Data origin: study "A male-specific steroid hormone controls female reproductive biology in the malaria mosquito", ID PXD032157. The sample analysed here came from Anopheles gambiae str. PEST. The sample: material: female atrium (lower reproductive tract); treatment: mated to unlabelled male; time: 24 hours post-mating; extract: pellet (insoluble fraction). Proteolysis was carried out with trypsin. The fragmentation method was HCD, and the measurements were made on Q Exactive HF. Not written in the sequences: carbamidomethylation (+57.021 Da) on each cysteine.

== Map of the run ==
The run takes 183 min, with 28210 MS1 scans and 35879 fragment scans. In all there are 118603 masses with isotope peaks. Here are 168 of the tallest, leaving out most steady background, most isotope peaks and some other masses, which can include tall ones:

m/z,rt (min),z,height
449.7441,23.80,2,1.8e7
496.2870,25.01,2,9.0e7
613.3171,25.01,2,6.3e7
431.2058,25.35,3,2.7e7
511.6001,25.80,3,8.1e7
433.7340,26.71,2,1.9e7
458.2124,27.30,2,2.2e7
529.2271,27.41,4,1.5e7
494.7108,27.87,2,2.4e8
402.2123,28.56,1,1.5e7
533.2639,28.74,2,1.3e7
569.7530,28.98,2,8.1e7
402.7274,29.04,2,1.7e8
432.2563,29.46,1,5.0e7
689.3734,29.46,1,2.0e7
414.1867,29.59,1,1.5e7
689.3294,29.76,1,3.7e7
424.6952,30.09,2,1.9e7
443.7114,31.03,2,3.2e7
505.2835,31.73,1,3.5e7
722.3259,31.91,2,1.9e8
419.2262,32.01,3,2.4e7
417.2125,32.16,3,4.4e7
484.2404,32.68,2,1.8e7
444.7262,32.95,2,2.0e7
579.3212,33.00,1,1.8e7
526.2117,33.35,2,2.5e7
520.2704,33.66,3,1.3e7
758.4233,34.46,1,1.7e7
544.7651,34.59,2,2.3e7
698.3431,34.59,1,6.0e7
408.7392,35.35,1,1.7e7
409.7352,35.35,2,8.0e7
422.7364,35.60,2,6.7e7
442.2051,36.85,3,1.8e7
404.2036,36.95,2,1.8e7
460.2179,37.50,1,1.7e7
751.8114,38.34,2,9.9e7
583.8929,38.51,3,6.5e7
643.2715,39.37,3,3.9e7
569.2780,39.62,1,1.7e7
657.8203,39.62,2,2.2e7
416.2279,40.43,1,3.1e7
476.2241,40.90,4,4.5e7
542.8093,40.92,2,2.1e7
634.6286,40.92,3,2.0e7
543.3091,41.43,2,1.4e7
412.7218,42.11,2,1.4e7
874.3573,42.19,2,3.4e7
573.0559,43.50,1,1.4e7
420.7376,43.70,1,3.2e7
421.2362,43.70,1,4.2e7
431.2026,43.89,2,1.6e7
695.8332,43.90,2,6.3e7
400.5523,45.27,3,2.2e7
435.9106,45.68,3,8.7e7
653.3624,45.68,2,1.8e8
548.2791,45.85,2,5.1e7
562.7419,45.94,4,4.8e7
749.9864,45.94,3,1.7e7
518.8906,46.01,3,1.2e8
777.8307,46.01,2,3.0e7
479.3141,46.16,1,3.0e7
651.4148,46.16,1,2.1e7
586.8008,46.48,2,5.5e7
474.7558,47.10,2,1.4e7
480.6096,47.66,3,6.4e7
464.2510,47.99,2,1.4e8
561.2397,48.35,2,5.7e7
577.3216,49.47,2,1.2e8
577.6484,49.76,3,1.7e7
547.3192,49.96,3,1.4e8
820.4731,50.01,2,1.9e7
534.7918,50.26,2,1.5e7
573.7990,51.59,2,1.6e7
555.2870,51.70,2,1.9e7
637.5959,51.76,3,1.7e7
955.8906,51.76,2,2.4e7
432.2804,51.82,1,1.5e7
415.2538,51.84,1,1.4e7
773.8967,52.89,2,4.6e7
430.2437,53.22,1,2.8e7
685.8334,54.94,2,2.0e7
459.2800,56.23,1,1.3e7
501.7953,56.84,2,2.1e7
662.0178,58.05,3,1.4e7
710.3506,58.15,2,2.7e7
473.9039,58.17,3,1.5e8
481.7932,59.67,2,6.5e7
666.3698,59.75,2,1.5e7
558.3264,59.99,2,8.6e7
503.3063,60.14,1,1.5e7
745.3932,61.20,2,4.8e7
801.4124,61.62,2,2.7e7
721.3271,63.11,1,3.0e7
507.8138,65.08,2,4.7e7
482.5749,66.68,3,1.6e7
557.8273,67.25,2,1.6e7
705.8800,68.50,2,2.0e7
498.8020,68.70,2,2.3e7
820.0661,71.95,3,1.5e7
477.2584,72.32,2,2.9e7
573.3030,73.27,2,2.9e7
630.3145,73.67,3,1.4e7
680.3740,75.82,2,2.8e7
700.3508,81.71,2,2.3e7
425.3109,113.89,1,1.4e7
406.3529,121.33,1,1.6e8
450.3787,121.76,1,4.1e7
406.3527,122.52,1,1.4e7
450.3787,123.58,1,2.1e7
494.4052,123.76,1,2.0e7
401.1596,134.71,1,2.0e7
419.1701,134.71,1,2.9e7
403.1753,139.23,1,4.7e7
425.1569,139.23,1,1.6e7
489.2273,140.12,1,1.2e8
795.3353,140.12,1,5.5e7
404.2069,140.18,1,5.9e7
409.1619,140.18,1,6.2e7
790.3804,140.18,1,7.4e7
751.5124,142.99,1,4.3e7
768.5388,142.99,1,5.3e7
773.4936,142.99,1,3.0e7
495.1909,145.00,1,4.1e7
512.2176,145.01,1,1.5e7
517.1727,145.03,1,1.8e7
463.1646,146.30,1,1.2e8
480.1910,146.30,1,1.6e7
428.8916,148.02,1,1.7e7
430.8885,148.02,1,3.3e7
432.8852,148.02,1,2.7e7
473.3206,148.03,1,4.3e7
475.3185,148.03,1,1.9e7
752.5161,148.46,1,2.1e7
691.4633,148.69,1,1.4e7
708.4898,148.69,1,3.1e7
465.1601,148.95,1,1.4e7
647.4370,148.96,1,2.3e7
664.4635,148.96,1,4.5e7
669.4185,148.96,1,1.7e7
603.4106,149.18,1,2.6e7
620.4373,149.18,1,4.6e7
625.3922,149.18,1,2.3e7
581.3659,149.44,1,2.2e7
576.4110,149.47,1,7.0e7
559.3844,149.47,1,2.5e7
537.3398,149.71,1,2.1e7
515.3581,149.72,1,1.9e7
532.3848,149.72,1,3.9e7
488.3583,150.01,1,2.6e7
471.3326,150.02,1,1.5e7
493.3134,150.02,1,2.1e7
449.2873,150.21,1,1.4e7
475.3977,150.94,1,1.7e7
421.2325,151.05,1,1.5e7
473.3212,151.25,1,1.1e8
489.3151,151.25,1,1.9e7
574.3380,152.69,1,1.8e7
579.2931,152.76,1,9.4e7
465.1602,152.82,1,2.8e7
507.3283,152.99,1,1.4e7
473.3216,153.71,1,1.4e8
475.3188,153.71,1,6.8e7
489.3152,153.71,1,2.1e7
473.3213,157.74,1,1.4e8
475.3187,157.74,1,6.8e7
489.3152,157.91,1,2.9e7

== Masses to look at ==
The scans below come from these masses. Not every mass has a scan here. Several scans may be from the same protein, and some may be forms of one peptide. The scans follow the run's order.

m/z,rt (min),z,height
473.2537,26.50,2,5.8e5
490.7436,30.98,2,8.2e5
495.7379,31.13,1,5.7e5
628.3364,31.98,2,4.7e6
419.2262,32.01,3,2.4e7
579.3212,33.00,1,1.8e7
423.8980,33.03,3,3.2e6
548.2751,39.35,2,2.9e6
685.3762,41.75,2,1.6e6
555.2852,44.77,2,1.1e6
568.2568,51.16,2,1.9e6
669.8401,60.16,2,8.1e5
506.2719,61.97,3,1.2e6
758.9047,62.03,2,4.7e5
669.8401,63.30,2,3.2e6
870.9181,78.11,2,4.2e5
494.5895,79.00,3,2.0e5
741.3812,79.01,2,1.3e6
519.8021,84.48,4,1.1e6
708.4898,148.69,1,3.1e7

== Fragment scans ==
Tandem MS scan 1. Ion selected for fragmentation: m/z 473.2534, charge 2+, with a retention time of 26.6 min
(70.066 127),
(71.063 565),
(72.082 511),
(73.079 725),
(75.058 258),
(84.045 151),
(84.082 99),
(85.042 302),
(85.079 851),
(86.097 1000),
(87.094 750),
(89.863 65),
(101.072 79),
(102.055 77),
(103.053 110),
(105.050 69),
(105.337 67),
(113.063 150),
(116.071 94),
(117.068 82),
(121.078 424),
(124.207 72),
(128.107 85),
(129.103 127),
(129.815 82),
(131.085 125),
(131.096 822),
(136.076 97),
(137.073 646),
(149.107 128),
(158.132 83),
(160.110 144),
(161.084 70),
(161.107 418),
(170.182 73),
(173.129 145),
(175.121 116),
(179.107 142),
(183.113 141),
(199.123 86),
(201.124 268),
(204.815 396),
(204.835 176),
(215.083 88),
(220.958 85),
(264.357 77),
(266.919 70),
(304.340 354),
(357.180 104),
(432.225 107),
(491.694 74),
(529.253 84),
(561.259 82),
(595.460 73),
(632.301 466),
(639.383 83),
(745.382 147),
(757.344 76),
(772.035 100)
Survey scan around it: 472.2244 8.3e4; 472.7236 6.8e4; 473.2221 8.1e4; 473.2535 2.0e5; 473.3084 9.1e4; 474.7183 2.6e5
Best hit: VTIAEEGAR (confidence 98%)
From: Phosphate carrier protein, mitochondrial (11175525, F5HLB2)
Peak identities:
immonium V: 72.082
immonium E-H2O: 84.045
immonium L/I: 86.097
immonium E: 102.055
a2: 173.129
y1: 175.121
b2-H2O: 183.113
b2: 201.124
y4: 432.225
y5: 561.259
y6: 632.301
y7: 745.382

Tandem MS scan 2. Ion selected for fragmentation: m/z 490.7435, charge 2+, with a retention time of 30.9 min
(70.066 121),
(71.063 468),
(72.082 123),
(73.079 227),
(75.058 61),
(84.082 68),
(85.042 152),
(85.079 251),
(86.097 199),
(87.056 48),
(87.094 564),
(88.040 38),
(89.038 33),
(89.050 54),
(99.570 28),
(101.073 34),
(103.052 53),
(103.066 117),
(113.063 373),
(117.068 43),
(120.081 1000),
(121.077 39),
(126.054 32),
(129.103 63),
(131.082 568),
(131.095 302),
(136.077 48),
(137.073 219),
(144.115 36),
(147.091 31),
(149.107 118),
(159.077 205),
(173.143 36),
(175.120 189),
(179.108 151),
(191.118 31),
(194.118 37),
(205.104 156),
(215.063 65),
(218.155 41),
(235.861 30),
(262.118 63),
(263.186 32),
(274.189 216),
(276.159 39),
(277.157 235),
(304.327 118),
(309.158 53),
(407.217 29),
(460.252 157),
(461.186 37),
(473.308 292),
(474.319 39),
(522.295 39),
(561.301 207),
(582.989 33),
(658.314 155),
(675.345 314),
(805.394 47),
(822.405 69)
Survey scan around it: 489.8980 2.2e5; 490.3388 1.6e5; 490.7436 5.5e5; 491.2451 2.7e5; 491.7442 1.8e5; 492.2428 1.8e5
Best hit: SAFNTGEVR (confidence 99%)
From: AGAP006099-PA (1276772, Q7Q609)
Peak identities:
immonium V: 72.082
immonium N: 87.056
immonium F: 120.081
a2: 131.082
b2: 159.077
y1: 175.120
y2: 274.189
y4: 460.252
y5: 561.301
y6-NH3: 658.314
y6: 675.345
y7-NH3: 805.394

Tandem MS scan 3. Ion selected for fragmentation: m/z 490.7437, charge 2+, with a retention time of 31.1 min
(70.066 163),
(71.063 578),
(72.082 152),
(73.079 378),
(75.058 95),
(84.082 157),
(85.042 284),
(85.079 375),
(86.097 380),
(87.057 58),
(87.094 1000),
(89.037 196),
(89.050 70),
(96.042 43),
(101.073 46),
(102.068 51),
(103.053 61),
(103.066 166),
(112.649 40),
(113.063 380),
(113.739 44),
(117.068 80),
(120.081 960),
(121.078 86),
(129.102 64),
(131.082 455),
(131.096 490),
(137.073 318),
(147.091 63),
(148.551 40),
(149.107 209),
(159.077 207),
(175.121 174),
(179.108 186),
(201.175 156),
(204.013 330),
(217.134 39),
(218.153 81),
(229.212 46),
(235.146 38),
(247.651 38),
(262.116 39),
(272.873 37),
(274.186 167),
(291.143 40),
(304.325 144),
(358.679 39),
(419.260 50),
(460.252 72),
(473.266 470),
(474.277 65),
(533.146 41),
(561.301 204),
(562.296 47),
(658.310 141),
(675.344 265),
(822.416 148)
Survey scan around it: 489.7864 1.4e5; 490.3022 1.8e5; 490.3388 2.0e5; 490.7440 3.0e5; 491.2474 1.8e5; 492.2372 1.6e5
Same precursor as scan 2 and at about the same time. Shared peaks include scan 2's b2, y1, y2, y4, y5 and y6.
Best hit: SAFNTGEVR (confidence 99%)
From: AGAP006099-PA (1276772, Q7Q609)
Peak identities:
immonium V: 72.082
immonium N: 87.057
immonium F: 120.081
a2: 131.082
b2: 159.077
y1: 175.121
y2: 274.186
y4: 460.252
y5: 561.301
y6-NH3: 658.310
y6: 675.344
y7: 822.416

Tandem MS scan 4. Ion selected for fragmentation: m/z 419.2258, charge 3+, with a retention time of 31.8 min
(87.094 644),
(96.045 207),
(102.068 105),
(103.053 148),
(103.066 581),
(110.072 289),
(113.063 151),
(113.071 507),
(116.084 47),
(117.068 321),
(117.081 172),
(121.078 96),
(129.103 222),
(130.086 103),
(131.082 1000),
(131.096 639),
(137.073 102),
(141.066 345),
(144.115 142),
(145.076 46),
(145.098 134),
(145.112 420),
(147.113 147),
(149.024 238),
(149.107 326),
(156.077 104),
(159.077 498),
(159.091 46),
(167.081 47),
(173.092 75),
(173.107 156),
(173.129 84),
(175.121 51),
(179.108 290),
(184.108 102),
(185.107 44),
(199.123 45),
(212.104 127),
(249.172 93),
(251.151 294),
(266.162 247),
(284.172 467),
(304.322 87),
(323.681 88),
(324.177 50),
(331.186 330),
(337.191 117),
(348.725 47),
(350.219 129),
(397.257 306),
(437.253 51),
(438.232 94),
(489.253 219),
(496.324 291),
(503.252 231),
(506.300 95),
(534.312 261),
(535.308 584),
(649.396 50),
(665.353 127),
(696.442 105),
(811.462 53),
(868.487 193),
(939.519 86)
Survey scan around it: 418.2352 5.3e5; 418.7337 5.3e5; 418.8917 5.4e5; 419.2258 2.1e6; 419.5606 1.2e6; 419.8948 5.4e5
Best hit: GTGTAGDSLVLHK (confidence 99%)
From: AGAP007041-PA (1270061, Q7QIS4)
Peak identities:
immonium H: 110.072
y1-H2O: 129.103
y1-NH3: 130.086
a2: 131.082
b2-H2O: 141.066
y1: 147.113
b2: 159.077
y2-H2O: 266.162
y2: 284.172
y6^2: 348.725
internal VLH: 350.219
y3: 397.257
y4: 496.324
y6: 696.442
y7: 811.462
y8: 868.487
y9: 939.519

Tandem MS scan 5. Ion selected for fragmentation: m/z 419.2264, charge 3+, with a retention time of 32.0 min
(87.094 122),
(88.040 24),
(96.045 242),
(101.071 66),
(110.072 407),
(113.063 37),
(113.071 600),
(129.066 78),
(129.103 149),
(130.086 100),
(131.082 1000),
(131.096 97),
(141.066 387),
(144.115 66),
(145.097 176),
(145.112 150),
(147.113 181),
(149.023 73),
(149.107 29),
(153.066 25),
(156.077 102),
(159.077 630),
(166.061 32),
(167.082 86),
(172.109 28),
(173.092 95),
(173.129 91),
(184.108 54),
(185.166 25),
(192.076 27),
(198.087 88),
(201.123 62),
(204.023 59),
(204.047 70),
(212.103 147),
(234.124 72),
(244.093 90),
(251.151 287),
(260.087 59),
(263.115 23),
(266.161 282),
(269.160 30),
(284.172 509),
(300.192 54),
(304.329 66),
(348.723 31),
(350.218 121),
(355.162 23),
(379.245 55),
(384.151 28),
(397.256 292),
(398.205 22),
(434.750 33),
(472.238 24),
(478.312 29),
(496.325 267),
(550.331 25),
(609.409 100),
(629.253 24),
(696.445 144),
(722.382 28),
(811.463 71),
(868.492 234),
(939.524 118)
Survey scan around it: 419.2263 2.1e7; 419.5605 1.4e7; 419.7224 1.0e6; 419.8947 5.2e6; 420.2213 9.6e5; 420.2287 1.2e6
The same precursor as scan 4 and at about the same time. Recurring here: that scan's y2, y3, y4, y6, y6^2, y7, y8 and y9.
Best hit: GTGTAGDSLVLHK (confidence 99%)
From: AGAP007041-PA (1270061, Q7QIS4)
Peak identities:
immonium D: 88.040
internal AG-CO: 101.071
immonium H: 110.072
internal AG: 129.066
y1-H2O: 129.103
y1-NH3: 130.086
a2: 131.082
b2-H2O: 141.066
internal TA-CO: 145.097
y1: 147.113
b2: 159.077
internal TA: 173.092
internal SL-CO: 173.129
b3-H2O: 198.087
internal SL: 201.123
internal AGD: 244.093
internal LH: 251.151
internal GDS: 260.087
y2-H2O: 266.161
y2: 284.172
internal SLV: 300.192
y6^2: 348.723
internal VLH: 350.218
y3-H2O: 379.245
y3: 397.256
y8^2: 434.750
y4-H2O: 478.312
y4: 496.325
y5: 609.409
b8-H2O: 629.253
y6: 696.445
y7: 811.463
y8: 868.492
y9: 939.524

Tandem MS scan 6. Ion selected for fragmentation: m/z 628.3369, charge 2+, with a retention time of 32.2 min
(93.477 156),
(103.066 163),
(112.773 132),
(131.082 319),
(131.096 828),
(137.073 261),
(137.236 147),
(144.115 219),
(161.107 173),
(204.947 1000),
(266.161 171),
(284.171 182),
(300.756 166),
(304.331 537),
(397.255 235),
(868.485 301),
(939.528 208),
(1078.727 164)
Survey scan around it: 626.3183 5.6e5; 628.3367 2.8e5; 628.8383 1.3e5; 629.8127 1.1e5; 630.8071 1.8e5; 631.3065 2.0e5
The same neutral mass as scan 5, in a different charge state and at about the same time. Shared peaks include scan 5's y2, y3, y8 and y9.
Best hit: GTGTAGDSLVLHK (confidence 90%)
From: AGAP007041-PA (1270061, Q7QIS4)
Peak identities:
a2: 131.082
y2-H2O: 266.161
y2: 284.171
y3: 397.255
y8: 868.485
y9: 939.528

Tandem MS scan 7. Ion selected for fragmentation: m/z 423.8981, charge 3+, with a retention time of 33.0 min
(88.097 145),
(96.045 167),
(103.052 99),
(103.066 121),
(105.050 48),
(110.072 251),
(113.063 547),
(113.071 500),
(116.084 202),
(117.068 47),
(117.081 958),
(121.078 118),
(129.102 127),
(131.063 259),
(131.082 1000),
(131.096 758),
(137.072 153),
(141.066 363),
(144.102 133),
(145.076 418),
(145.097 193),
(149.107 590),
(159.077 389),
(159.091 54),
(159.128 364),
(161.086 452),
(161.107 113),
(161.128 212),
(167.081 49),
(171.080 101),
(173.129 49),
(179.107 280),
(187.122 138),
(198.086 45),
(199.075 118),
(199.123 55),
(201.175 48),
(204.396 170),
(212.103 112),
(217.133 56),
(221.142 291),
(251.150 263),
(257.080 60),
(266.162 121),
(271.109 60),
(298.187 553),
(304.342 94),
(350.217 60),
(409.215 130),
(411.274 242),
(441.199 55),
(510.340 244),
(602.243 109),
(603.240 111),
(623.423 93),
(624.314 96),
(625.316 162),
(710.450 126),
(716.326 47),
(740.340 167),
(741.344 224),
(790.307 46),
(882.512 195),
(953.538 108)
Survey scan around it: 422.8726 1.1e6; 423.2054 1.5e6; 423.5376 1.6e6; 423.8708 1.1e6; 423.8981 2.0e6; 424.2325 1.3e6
Best hit: no confident match

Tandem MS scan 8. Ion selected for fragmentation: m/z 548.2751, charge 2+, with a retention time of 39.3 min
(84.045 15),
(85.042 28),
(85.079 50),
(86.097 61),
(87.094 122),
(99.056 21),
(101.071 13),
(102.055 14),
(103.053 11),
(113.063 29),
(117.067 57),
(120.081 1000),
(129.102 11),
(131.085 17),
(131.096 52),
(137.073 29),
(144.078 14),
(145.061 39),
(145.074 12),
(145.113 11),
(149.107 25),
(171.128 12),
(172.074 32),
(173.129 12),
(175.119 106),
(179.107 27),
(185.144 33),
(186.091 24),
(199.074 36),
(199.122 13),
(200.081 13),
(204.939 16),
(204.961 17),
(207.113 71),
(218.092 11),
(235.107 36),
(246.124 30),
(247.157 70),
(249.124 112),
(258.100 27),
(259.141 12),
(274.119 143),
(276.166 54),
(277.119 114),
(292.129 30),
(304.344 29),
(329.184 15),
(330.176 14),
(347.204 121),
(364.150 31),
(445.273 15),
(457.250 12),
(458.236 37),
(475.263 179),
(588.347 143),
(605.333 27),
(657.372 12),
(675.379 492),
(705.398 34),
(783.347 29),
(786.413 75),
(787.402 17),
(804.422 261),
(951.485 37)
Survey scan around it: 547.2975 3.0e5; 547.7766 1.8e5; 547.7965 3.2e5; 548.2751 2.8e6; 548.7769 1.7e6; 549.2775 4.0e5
Best hit: GSFESLQATR (confidence 99%)
From: AGAP007041-PA (1270061, Q7QIS4)
Peak identities:
immonium E-H2O: 84.045
immonium L/I: 86.097
immonium Q: 101.071
immonium E: 102.055
a2: 117.067
immonium F: 120.081
b2: 145.061
y1: 175.119
internal SF-CO: 207.113
internal SF: 235.107
internal FE-CO: 249.124
y2-NH3: 259.141
b3-H2O: 274.119
y2: 276.166
internal FE: 277.119
b3: 292.129
y6-H2O^2: 329.184
y3-NH3: 330.176
y3: 347.204
internal SFE: 364.150
y4-H2O: 457.250
y4-NH3: 458.236
y4: 475.263
y5: 588.347
y6-H2O: 657.372
y6: 675.379
y7-H2O: 786.413
y7-NH3: 787.402
y7: 804.422
y8: 951.485

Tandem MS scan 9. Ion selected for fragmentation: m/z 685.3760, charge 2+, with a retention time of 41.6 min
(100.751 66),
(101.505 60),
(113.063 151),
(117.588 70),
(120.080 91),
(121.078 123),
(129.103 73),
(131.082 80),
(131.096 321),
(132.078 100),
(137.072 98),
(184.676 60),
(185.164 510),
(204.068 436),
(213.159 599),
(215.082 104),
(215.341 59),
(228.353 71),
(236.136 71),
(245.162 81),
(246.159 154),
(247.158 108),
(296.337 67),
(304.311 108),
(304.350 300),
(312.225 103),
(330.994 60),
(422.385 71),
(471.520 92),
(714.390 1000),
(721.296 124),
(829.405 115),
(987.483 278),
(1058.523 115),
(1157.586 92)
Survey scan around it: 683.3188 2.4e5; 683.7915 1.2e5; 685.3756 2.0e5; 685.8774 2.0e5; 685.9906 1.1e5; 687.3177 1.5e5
Best hit: LVVASADPNAAVSR (confidence 90%)
From: AGAP006099-PA (1276772, Q7Q609)
Peak identities:
a2: 185.164
b2: 213.159
b3: 312.225
y7: 714.390
y8: 829.405
y10: 987.483
y11: 1058.523
y12: 1157.586

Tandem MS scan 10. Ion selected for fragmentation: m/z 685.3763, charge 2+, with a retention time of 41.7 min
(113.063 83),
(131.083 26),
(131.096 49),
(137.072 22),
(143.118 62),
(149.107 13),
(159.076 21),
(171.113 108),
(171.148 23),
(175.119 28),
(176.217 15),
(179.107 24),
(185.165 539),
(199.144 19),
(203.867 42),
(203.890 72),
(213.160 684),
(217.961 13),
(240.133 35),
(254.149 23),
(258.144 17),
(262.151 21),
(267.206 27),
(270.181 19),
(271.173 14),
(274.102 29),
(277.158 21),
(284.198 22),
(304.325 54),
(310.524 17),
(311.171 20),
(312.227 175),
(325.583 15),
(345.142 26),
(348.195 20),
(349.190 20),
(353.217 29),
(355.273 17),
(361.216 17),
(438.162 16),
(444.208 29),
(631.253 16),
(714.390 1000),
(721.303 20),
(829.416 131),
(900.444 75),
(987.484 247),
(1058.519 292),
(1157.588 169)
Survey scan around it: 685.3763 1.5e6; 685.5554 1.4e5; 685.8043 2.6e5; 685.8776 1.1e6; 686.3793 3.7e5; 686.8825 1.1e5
The same precursor as scan 9 and at about the same time. Recurring here: that scan's b2, b3, y7, y8, y10, y11 and y12.
Best hit: LVVASADPNAAVSR (confidence 99%)
From: AGAP006099-PA (1276772, Q7Q609)
Peak identities:
internal AS-CO: 131.083
internal VA-CO: 143.118
internal AS: 159.076
internal VA: 171.113
internal VV-CO: 171.148
y1: 175.119
a2: 185.165
internal VV: 199.144
b2: 213.160
internal VAS-H2O: 240.133
internal VAS: 258.144
y2: 262.151
internal VVA: 270.181
internal SAD: 274.102
b3: 312.227
internal ASAD: 345.142
y7-NH3^2: 349.190
y3: 361.216
y7: 714.390
y8: 829.416
y9: 900.444
y10: 987.484
y11: 1058.519
y12: 1157.588

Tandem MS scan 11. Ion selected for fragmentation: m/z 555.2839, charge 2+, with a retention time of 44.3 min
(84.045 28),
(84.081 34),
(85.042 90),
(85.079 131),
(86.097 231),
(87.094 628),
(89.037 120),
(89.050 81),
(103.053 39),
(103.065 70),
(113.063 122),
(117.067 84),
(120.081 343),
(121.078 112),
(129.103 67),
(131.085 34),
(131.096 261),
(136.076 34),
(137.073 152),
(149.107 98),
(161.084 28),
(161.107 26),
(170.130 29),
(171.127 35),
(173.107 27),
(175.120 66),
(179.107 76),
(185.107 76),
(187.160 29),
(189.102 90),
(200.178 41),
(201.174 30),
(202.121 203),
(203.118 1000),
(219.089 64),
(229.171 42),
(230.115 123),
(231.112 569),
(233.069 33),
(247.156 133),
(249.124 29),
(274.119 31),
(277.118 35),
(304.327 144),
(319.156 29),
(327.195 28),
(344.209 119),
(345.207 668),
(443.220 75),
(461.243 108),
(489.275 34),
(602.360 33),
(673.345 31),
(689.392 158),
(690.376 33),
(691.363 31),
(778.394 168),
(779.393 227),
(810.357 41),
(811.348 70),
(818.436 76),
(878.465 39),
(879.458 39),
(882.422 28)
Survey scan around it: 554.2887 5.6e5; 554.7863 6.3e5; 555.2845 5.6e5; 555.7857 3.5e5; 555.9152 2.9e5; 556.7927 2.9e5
Best hit: unknown

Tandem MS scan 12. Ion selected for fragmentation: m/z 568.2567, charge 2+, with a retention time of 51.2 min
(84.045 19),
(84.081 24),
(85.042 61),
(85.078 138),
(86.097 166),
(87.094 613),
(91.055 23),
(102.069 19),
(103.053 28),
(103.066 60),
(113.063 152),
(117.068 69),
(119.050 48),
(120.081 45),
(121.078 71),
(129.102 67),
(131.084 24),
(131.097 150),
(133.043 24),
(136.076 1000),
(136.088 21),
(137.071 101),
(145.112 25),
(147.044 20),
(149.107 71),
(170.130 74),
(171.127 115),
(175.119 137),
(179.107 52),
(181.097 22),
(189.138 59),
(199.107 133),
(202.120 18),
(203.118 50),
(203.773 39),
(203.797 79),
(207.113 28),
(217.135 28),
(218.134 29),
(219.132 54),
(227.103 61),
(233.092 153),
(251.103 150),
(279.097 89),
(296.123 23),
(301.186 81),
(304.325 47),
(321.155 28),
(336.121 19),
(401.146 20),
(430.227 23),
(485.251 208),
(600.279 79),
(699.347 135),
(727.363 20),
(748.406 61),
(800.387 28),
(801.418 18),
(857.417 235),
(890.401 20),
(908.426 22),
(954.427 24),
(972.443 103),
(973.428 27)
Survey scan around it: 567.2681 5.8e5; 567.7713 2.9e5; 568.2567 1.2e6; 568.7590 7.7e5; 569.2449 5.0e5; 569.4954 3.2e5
Best hit: YDGTVDFYR (confidence 99%)
From: AGAP007041-PA (1270061, Q7QIS4)
Peak identities:
immonium F: 120.081
immonium Y: 136.076
y1: 175.119
a2: 251.103
b2: 279.097
y2-NH3: 321.155
b3: 336.121
y3: 485.251
y4: 600.279
y5: 699.347
y6: 800.387
y7: 857.417
y8-H2O: 954.427
y8: 972.443

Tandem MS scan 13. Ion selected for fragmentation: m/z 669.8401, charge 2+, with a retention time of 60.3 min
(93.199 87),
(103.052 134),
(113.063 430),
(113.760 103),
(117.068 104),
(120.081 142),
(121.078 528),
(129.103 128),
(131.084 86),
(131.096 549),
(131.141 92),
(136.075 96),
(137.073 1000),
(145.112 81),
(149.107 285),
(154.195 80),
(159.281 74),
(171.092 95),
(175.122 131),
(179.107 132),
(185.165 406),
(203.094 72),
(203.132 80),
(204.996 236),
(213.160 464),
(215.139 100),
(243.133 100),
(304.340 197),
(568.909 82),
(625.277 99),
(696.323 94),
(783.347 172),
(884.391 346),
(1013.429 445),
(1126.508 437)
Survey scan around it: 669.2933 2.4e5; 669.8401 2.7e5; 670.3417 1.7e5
Best hit: VLLETSAFCE(me)R (confidence 85%) or anything else (confidence 15%)
From: AGAP007041-PA (1270061, Q7QIS4)
Peak identities:
immonium F: 120.081
y1: 175.122
a2: 185.165
b2: 213.160
y4: 625.277
y5: 696.323
y6: 783.347
y7: 884.391
y8: 1013.429
y9: 1126.508

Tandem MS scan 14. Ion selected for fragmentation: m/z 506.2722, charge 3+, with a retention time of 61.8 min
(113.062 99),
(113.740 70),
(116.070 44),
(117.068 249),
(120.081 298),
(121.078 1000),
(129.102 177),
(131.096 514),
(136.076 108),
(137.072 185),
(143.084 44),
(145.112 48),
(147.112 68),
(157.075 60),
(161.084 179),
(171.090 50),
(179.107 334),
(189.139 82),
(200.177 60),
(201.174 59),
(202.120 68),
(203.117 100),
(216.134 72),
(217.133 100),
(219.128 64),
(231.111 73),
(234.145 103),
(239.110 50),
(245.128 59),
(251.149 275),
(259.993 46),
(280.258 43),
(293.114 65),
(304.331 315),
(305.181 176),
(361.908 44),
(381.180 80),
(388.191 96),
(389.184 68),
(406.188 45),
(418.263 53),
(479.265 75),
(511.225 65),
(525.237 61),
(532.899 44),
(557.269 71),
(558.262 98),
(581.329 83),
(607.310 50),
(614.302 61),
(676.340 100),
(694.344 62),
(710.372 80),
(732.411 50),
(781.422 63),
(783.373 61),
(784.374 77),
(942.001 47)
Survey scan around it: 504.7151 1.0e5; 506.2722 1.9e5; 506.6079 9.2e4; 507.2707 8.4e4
Best hit: LHIDQSLEYLASK (confidence 99%)
From: AGAP007041-PA (1270061, Q7QIS4)
Peak identities:
y1-H2O: 129.102
immonium Y: 136.076
y1: 147.112
y2-H2O: 216.134
y2: 234.145
b2: 251.149
y3: 305.181
y4: 418.263
b4: 479.265
y5: 581.329
b5: 607.310
b6-H2O: 676.340
b6: 694.344
y6: 710.372

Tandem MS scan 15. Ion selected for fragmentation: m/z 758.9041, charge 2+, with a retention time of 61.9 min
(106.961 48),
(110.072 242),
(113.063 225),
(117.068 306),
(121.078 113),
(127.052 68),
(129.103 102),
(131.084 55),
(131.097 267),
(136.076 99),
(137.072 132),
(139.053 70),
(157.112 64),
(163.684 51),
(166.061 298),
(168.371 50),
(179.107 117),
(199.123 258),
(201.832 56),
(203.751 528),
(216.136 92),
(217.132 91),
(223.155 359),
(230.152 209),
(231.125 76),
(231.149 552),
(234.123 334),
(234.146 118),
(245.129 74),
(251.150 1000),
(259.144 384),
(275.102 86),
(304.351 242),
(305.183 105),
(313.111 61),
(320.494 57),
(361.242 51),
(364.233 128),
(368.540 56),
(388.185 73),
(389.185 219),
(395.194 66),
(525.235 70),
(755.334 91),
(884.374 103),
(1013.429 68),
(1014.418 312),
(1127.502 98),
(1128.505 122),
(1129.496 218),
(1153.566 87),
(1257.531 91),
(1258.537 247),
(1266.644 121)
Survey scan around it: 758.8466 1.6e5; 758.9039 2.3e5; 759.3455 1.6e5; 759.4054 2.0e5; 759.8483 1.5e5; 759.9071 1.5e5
Same neutral mass as scan 14, at another charge and at about the same time. Shared peaks include scan 14's b2, y2 and y3.
Best hit: LHIDQSLEYLASK (confidence 90%)
From: AGAP007041-PA (1270061, Q7QIS4)
Peak identities:
immonium H: 110.072
y1-H2O: 129.103
immonium Y: 136.076
y2-H2O: 216.136
a2: 223.155
y2: 234.146
b2: 251.150
y3: 305.183
b3: 364.233
y10: 1153.566
y11: 1266.644

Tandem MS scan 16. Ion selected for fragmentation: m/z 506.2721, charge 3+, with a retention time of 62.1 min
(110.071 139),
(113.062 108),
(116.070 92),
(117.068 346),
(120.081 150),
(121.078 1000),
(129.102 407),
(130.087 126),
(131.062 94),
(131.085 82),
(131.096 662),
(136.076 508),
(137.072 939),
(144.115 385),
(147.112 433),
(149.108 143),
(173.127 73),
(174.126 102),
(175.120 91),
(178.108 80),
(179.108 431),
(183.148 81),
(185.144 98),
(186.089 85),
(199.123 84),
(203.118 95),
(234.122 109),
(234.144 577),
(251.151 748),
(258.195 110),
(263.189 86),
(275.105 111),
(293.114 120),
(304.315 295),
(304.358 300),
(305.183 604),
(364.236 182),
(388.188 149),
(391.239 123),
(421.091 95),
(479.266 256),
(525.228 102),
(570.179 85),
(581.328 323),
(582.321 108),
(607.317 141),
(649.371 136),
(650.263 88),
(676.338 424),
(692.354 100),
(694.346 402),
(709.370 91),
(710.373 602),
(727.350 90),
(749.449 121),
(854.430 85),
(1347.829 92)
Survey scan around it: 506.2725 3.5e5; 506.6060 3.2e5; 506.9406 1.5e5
Same precursor as scan 14 and at about the same time. The peaks in common include scan 14's b4, b5, b6, y1, y2, y3, y5 and y6.
Best hit: LHIDQSLEYLASK (confidence 99%)
From: AGAP007041-PA (1270061, Q7QIS4)
Peak identities:
immonium H: 110.071
y1-H2O: 129.102
y1-NH3: 130.087
immonium Y: 136.076
y1: 147.112
y2: 234.144
b2: 251.151
internal EY-H2O: 275.105
internal EY: 293.114
y3: 305.183
b3: 364.236
b4: 479.266
y5: 581.328
b5: 607.317
b6-H2O: 676.338
y6-H2O: 692.354
b6: 694.346
y6: 710.373

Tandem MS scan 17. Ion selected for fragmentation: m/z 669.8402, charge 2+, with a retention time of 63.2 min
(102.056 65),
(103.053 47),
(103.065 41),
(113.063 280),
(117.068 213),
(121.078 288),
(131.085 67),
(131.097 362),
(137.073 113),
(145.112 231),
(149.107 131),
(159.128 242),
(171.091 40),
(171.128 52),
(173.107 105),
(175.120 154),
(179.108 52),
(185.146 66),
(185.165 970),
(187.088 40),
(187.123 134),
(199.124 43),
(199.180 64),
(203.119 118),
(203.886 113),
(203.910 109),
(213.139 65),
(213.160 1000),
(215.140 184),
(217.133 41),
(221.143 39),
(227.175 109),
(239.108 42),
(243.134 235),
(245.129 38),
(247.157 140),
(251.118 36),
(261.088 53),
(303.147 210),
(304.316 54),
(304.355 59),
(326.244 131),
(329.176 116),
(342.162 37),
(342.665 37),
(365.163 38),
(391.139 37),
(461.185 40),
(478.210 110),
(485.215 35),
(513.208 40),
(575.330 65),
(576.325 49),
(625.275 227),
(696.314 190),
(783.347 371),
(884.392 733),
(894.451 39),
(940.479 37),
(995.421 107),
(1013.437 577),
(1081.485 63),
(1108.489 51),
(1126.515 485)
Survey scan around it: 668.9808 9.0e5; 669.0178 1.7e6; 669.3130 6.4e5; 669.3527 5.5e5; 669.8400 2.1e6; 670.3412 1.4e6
The same precursor as scan 13, but 3 min later. The peaks in common include scan 13's b2, y1, y4, y5, y6, y7, y8 and y9.
Best hit: VLLETSAFCE(me)R (confidence 90%)
From: AGAP007041-PA (1270061, Q7QIS4)
Peak identities:
immonium E: 102.056
y1: 175.120
a2: 185.165
internal LL-CO: 199.180
b2: 213.160
internal LE-CO: 215.140
internal LL: 227.175
internal LE: 243.134
b3: 326.244
y3-NH3: 461.185
y3: 478.210
y4: 625.275
y5: 696.314
y6: 783.347
y7: 884.392
y8-H2O: 995.421
y8: 1013.437
y9: 1126.515

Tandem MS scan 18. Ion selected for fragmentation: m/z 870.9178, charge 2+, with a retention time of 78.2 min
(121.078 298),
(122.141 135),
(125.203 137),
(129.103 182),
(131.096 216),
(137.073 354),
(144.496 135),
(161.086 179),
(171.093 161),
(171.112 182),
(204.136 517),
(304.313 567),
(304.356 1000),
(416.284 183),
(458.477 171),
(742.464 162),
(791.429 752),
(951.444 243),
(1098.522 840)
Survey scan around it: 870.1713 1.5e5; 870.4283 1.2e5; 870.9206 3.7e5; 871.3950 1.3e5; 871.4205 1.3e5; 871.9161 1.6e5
Best hit: DGLGNSVFCPDYLVGK (confidence 90%)
From: AGAP006099-PA (1276772, Q7Q609)
Peak identities:
y1-H2O: 129.103
y2: 204.136
y4: 416.284
y7: 791.429
y8: 951.444
y9: 1098.522

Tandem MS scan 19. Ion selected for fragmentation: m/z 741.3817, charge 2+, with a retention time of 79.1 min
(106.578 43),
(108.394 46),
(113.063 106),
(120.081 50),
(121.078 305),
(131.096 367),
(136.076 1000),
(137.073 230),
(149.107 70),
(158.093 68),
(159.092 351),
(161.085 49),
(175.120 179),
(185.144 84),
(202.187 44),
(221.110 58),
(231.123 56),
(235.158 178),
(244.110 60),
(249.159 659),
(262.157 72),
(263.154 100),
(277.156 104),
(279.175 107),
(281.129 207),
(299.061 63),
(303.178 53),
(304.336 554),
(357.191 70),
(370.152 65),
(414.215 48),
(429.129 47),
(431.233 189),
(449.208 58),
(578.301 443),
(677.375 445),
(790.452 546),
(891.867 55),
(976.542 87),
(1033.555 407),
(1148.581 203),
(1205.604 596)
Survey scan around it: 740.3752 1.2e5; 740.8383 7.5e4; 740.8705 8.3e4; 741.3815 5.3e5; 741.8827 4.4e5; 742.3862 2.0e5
Best hit: LYGDGWLVFQQR (confidence 99%)
From: AGAP007041-PA (1270061, Q7QIS4)
Peak identities:
immonium F: 120.081
immonium Y: 136.076
y1-NH3: 158.093
immonium W: 159.092
y1: 175.120
internal GW: 244.110
a2: 249.159
b2: 277.156
y2: 303.178
internal GWL: 357.191
y3-NH3: 414.215
y3: 431.233
b4: 449.208
y4: 578.301
y5: 677.375
y6: 790.452
y7: 976.542
y8: 1033.555
y9: 1148.581
y10: 1205.604

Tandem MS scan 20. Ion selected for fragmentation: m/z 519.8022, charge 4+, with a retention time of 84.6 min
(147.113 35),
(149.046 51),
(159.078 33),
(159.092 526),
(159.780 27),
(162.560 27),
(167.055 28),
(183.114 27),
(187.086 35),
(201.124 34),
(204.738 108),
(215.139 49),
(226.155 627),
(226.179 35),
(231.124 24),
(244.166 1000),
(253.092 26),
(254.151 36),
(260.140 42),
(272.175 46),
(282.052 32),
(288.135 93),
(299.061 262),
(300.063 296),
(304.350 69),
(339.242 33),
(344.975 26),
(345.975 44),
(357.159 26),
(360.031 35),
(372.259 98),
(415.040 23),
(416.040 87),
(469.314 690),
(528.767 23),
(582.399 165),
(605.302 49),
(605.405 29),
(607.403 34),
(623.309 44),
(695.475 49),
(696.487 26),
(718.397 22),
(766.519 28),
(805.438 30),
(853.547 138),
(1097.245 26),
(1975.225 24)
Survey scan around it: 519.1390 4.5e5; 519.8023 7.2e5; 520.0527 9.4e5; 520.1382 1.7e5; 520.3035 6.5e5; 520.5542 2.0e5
Best hit: ELKHDISTWISALLPKPK (confidence 99%)
From: AGAP007041-PA (1270061, Q7QIS4)
Peak identities:
y1: 147.113
internal SA: 159.078
immonium W: 159.092
internal IS-H2O: 183.114
internal IS: 201.124
a2: 215.139
y2-H2O: 226.155
y2: 244.166
internal HD: 253.092
internal TW-CO: 260.140
internal TW: 288.135
internal LPK: 339.242
y3: 372.259
y4: 469.314
y5: 582.399
b5-H2O: 605.302
b5: 623.309
y6: 695.475
b6-H2O: 718.397
y7: 766.519
y8: 853.547

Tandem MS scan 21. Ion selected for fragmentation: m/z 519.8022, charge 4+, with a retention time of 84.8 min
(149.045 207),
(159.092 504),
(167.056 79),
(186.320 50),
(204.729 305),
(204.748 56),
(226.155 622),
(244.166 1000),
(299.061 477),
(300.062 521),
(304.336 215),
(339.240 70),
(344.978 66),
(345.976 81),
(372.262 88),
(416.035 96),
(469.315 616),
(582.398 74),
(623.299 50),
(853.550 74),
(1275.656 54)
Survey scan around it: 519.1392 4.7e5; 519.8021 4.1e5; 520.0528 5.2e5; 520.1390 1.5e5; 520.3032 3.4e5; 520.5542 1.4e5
The same precursor as scan 20 and at about the same time. Shared peaks include scan 20's y2, y3, y4, y5 and y8.
Best hit: ELKHDISTWISALLPKPK (confidence 90%)
From: AGAP007041-PA (1270061, Q7QIS4)
Peak identities:
immonium W: 159.092
y2-H2O: 226.155
y2: 244.166
internal LPK: 339.240
y3: 372.262
y4: 469.315
y5: 582.398
y8: 853.550

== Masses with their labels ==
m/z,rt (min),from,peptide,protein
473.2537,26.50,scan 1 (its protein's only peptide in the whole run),VTIAEEGAR,"Phosphate carrier protein, mitochondrial (F5HLB2) (rests on one peptide)"
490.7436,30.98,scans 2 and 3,SAFNTGEVR,AGAP006099-PA (Q7Q609)
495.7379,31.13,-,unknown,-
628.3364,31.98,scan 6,GTGTAGDSLVLHK,AGAP007041-PA (Q7QIS4)
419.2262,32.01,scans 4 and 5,GTGTAGDSLVLHK,AGAP007041-PA (Q7QIS4)
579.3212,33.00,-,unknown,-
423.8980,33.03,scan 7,unknown,-
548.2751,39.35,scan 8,GSFESLQATR,AGAP007041-PA (Q7QIS4)
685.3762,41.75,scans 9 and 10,LVVASADPNAAVSR,AGAP006099-PA (Q7Q609)
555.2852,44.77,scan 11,unknown,-
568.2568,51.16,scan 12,YDGTVDFYR,AGAP007041-PA (Q7QIS4)
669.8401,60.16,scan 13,VLLETSAFCE(me)R,AGAP007041-PA (Q7QIS4)
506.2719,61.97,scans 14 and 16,LHIDQSLEYLASK,AGAP007041-PA (Q7QIS4)
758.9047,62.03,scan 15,LHIDQSLEYLASK,AGAP007041-PA (Q7QIS4)
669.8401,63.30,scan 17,VLLETSAFCE(me)R,AGAP007041-PA (Q7QIS4)
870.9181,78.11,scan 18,DGLGNSVFCPDYLVGK,AGAP006099-PA (Q7Q609)
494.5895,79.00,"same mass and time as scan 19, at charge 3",LYGDGWLVFQQR,AGAP007041-PA (Q7QIS4)
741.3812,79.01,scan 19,LYGDGWLVFQQR,AGAP007041-PA (Q7QIS4)
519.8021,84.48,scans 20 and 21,ELKHDISTWISALLPKPK,AGAP007041-PA (Q7QIS4)
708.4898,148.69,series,"likely an ethoxylated polymer, one of a series 44.026 Da apart in neutral mass",-

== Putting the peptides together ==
- Scans 2, 3, 9, 10 and 18: 3 peptides of AGAP006099-PA (1276772, Q7Q609). These scans cover residues 44-57, 179-194 and 244-252 of its 439 residues.
- Scans 4, 5, 6, 8, 12, 13, 14, 15, 16, 17, 19, 20 and 21: 7 peptides of AGAP007041-PA (1270061, Q7QIS4). These scans cover residues 59-71, 79-107, 184-204, 275-287 and 341-350 of its 370 residues.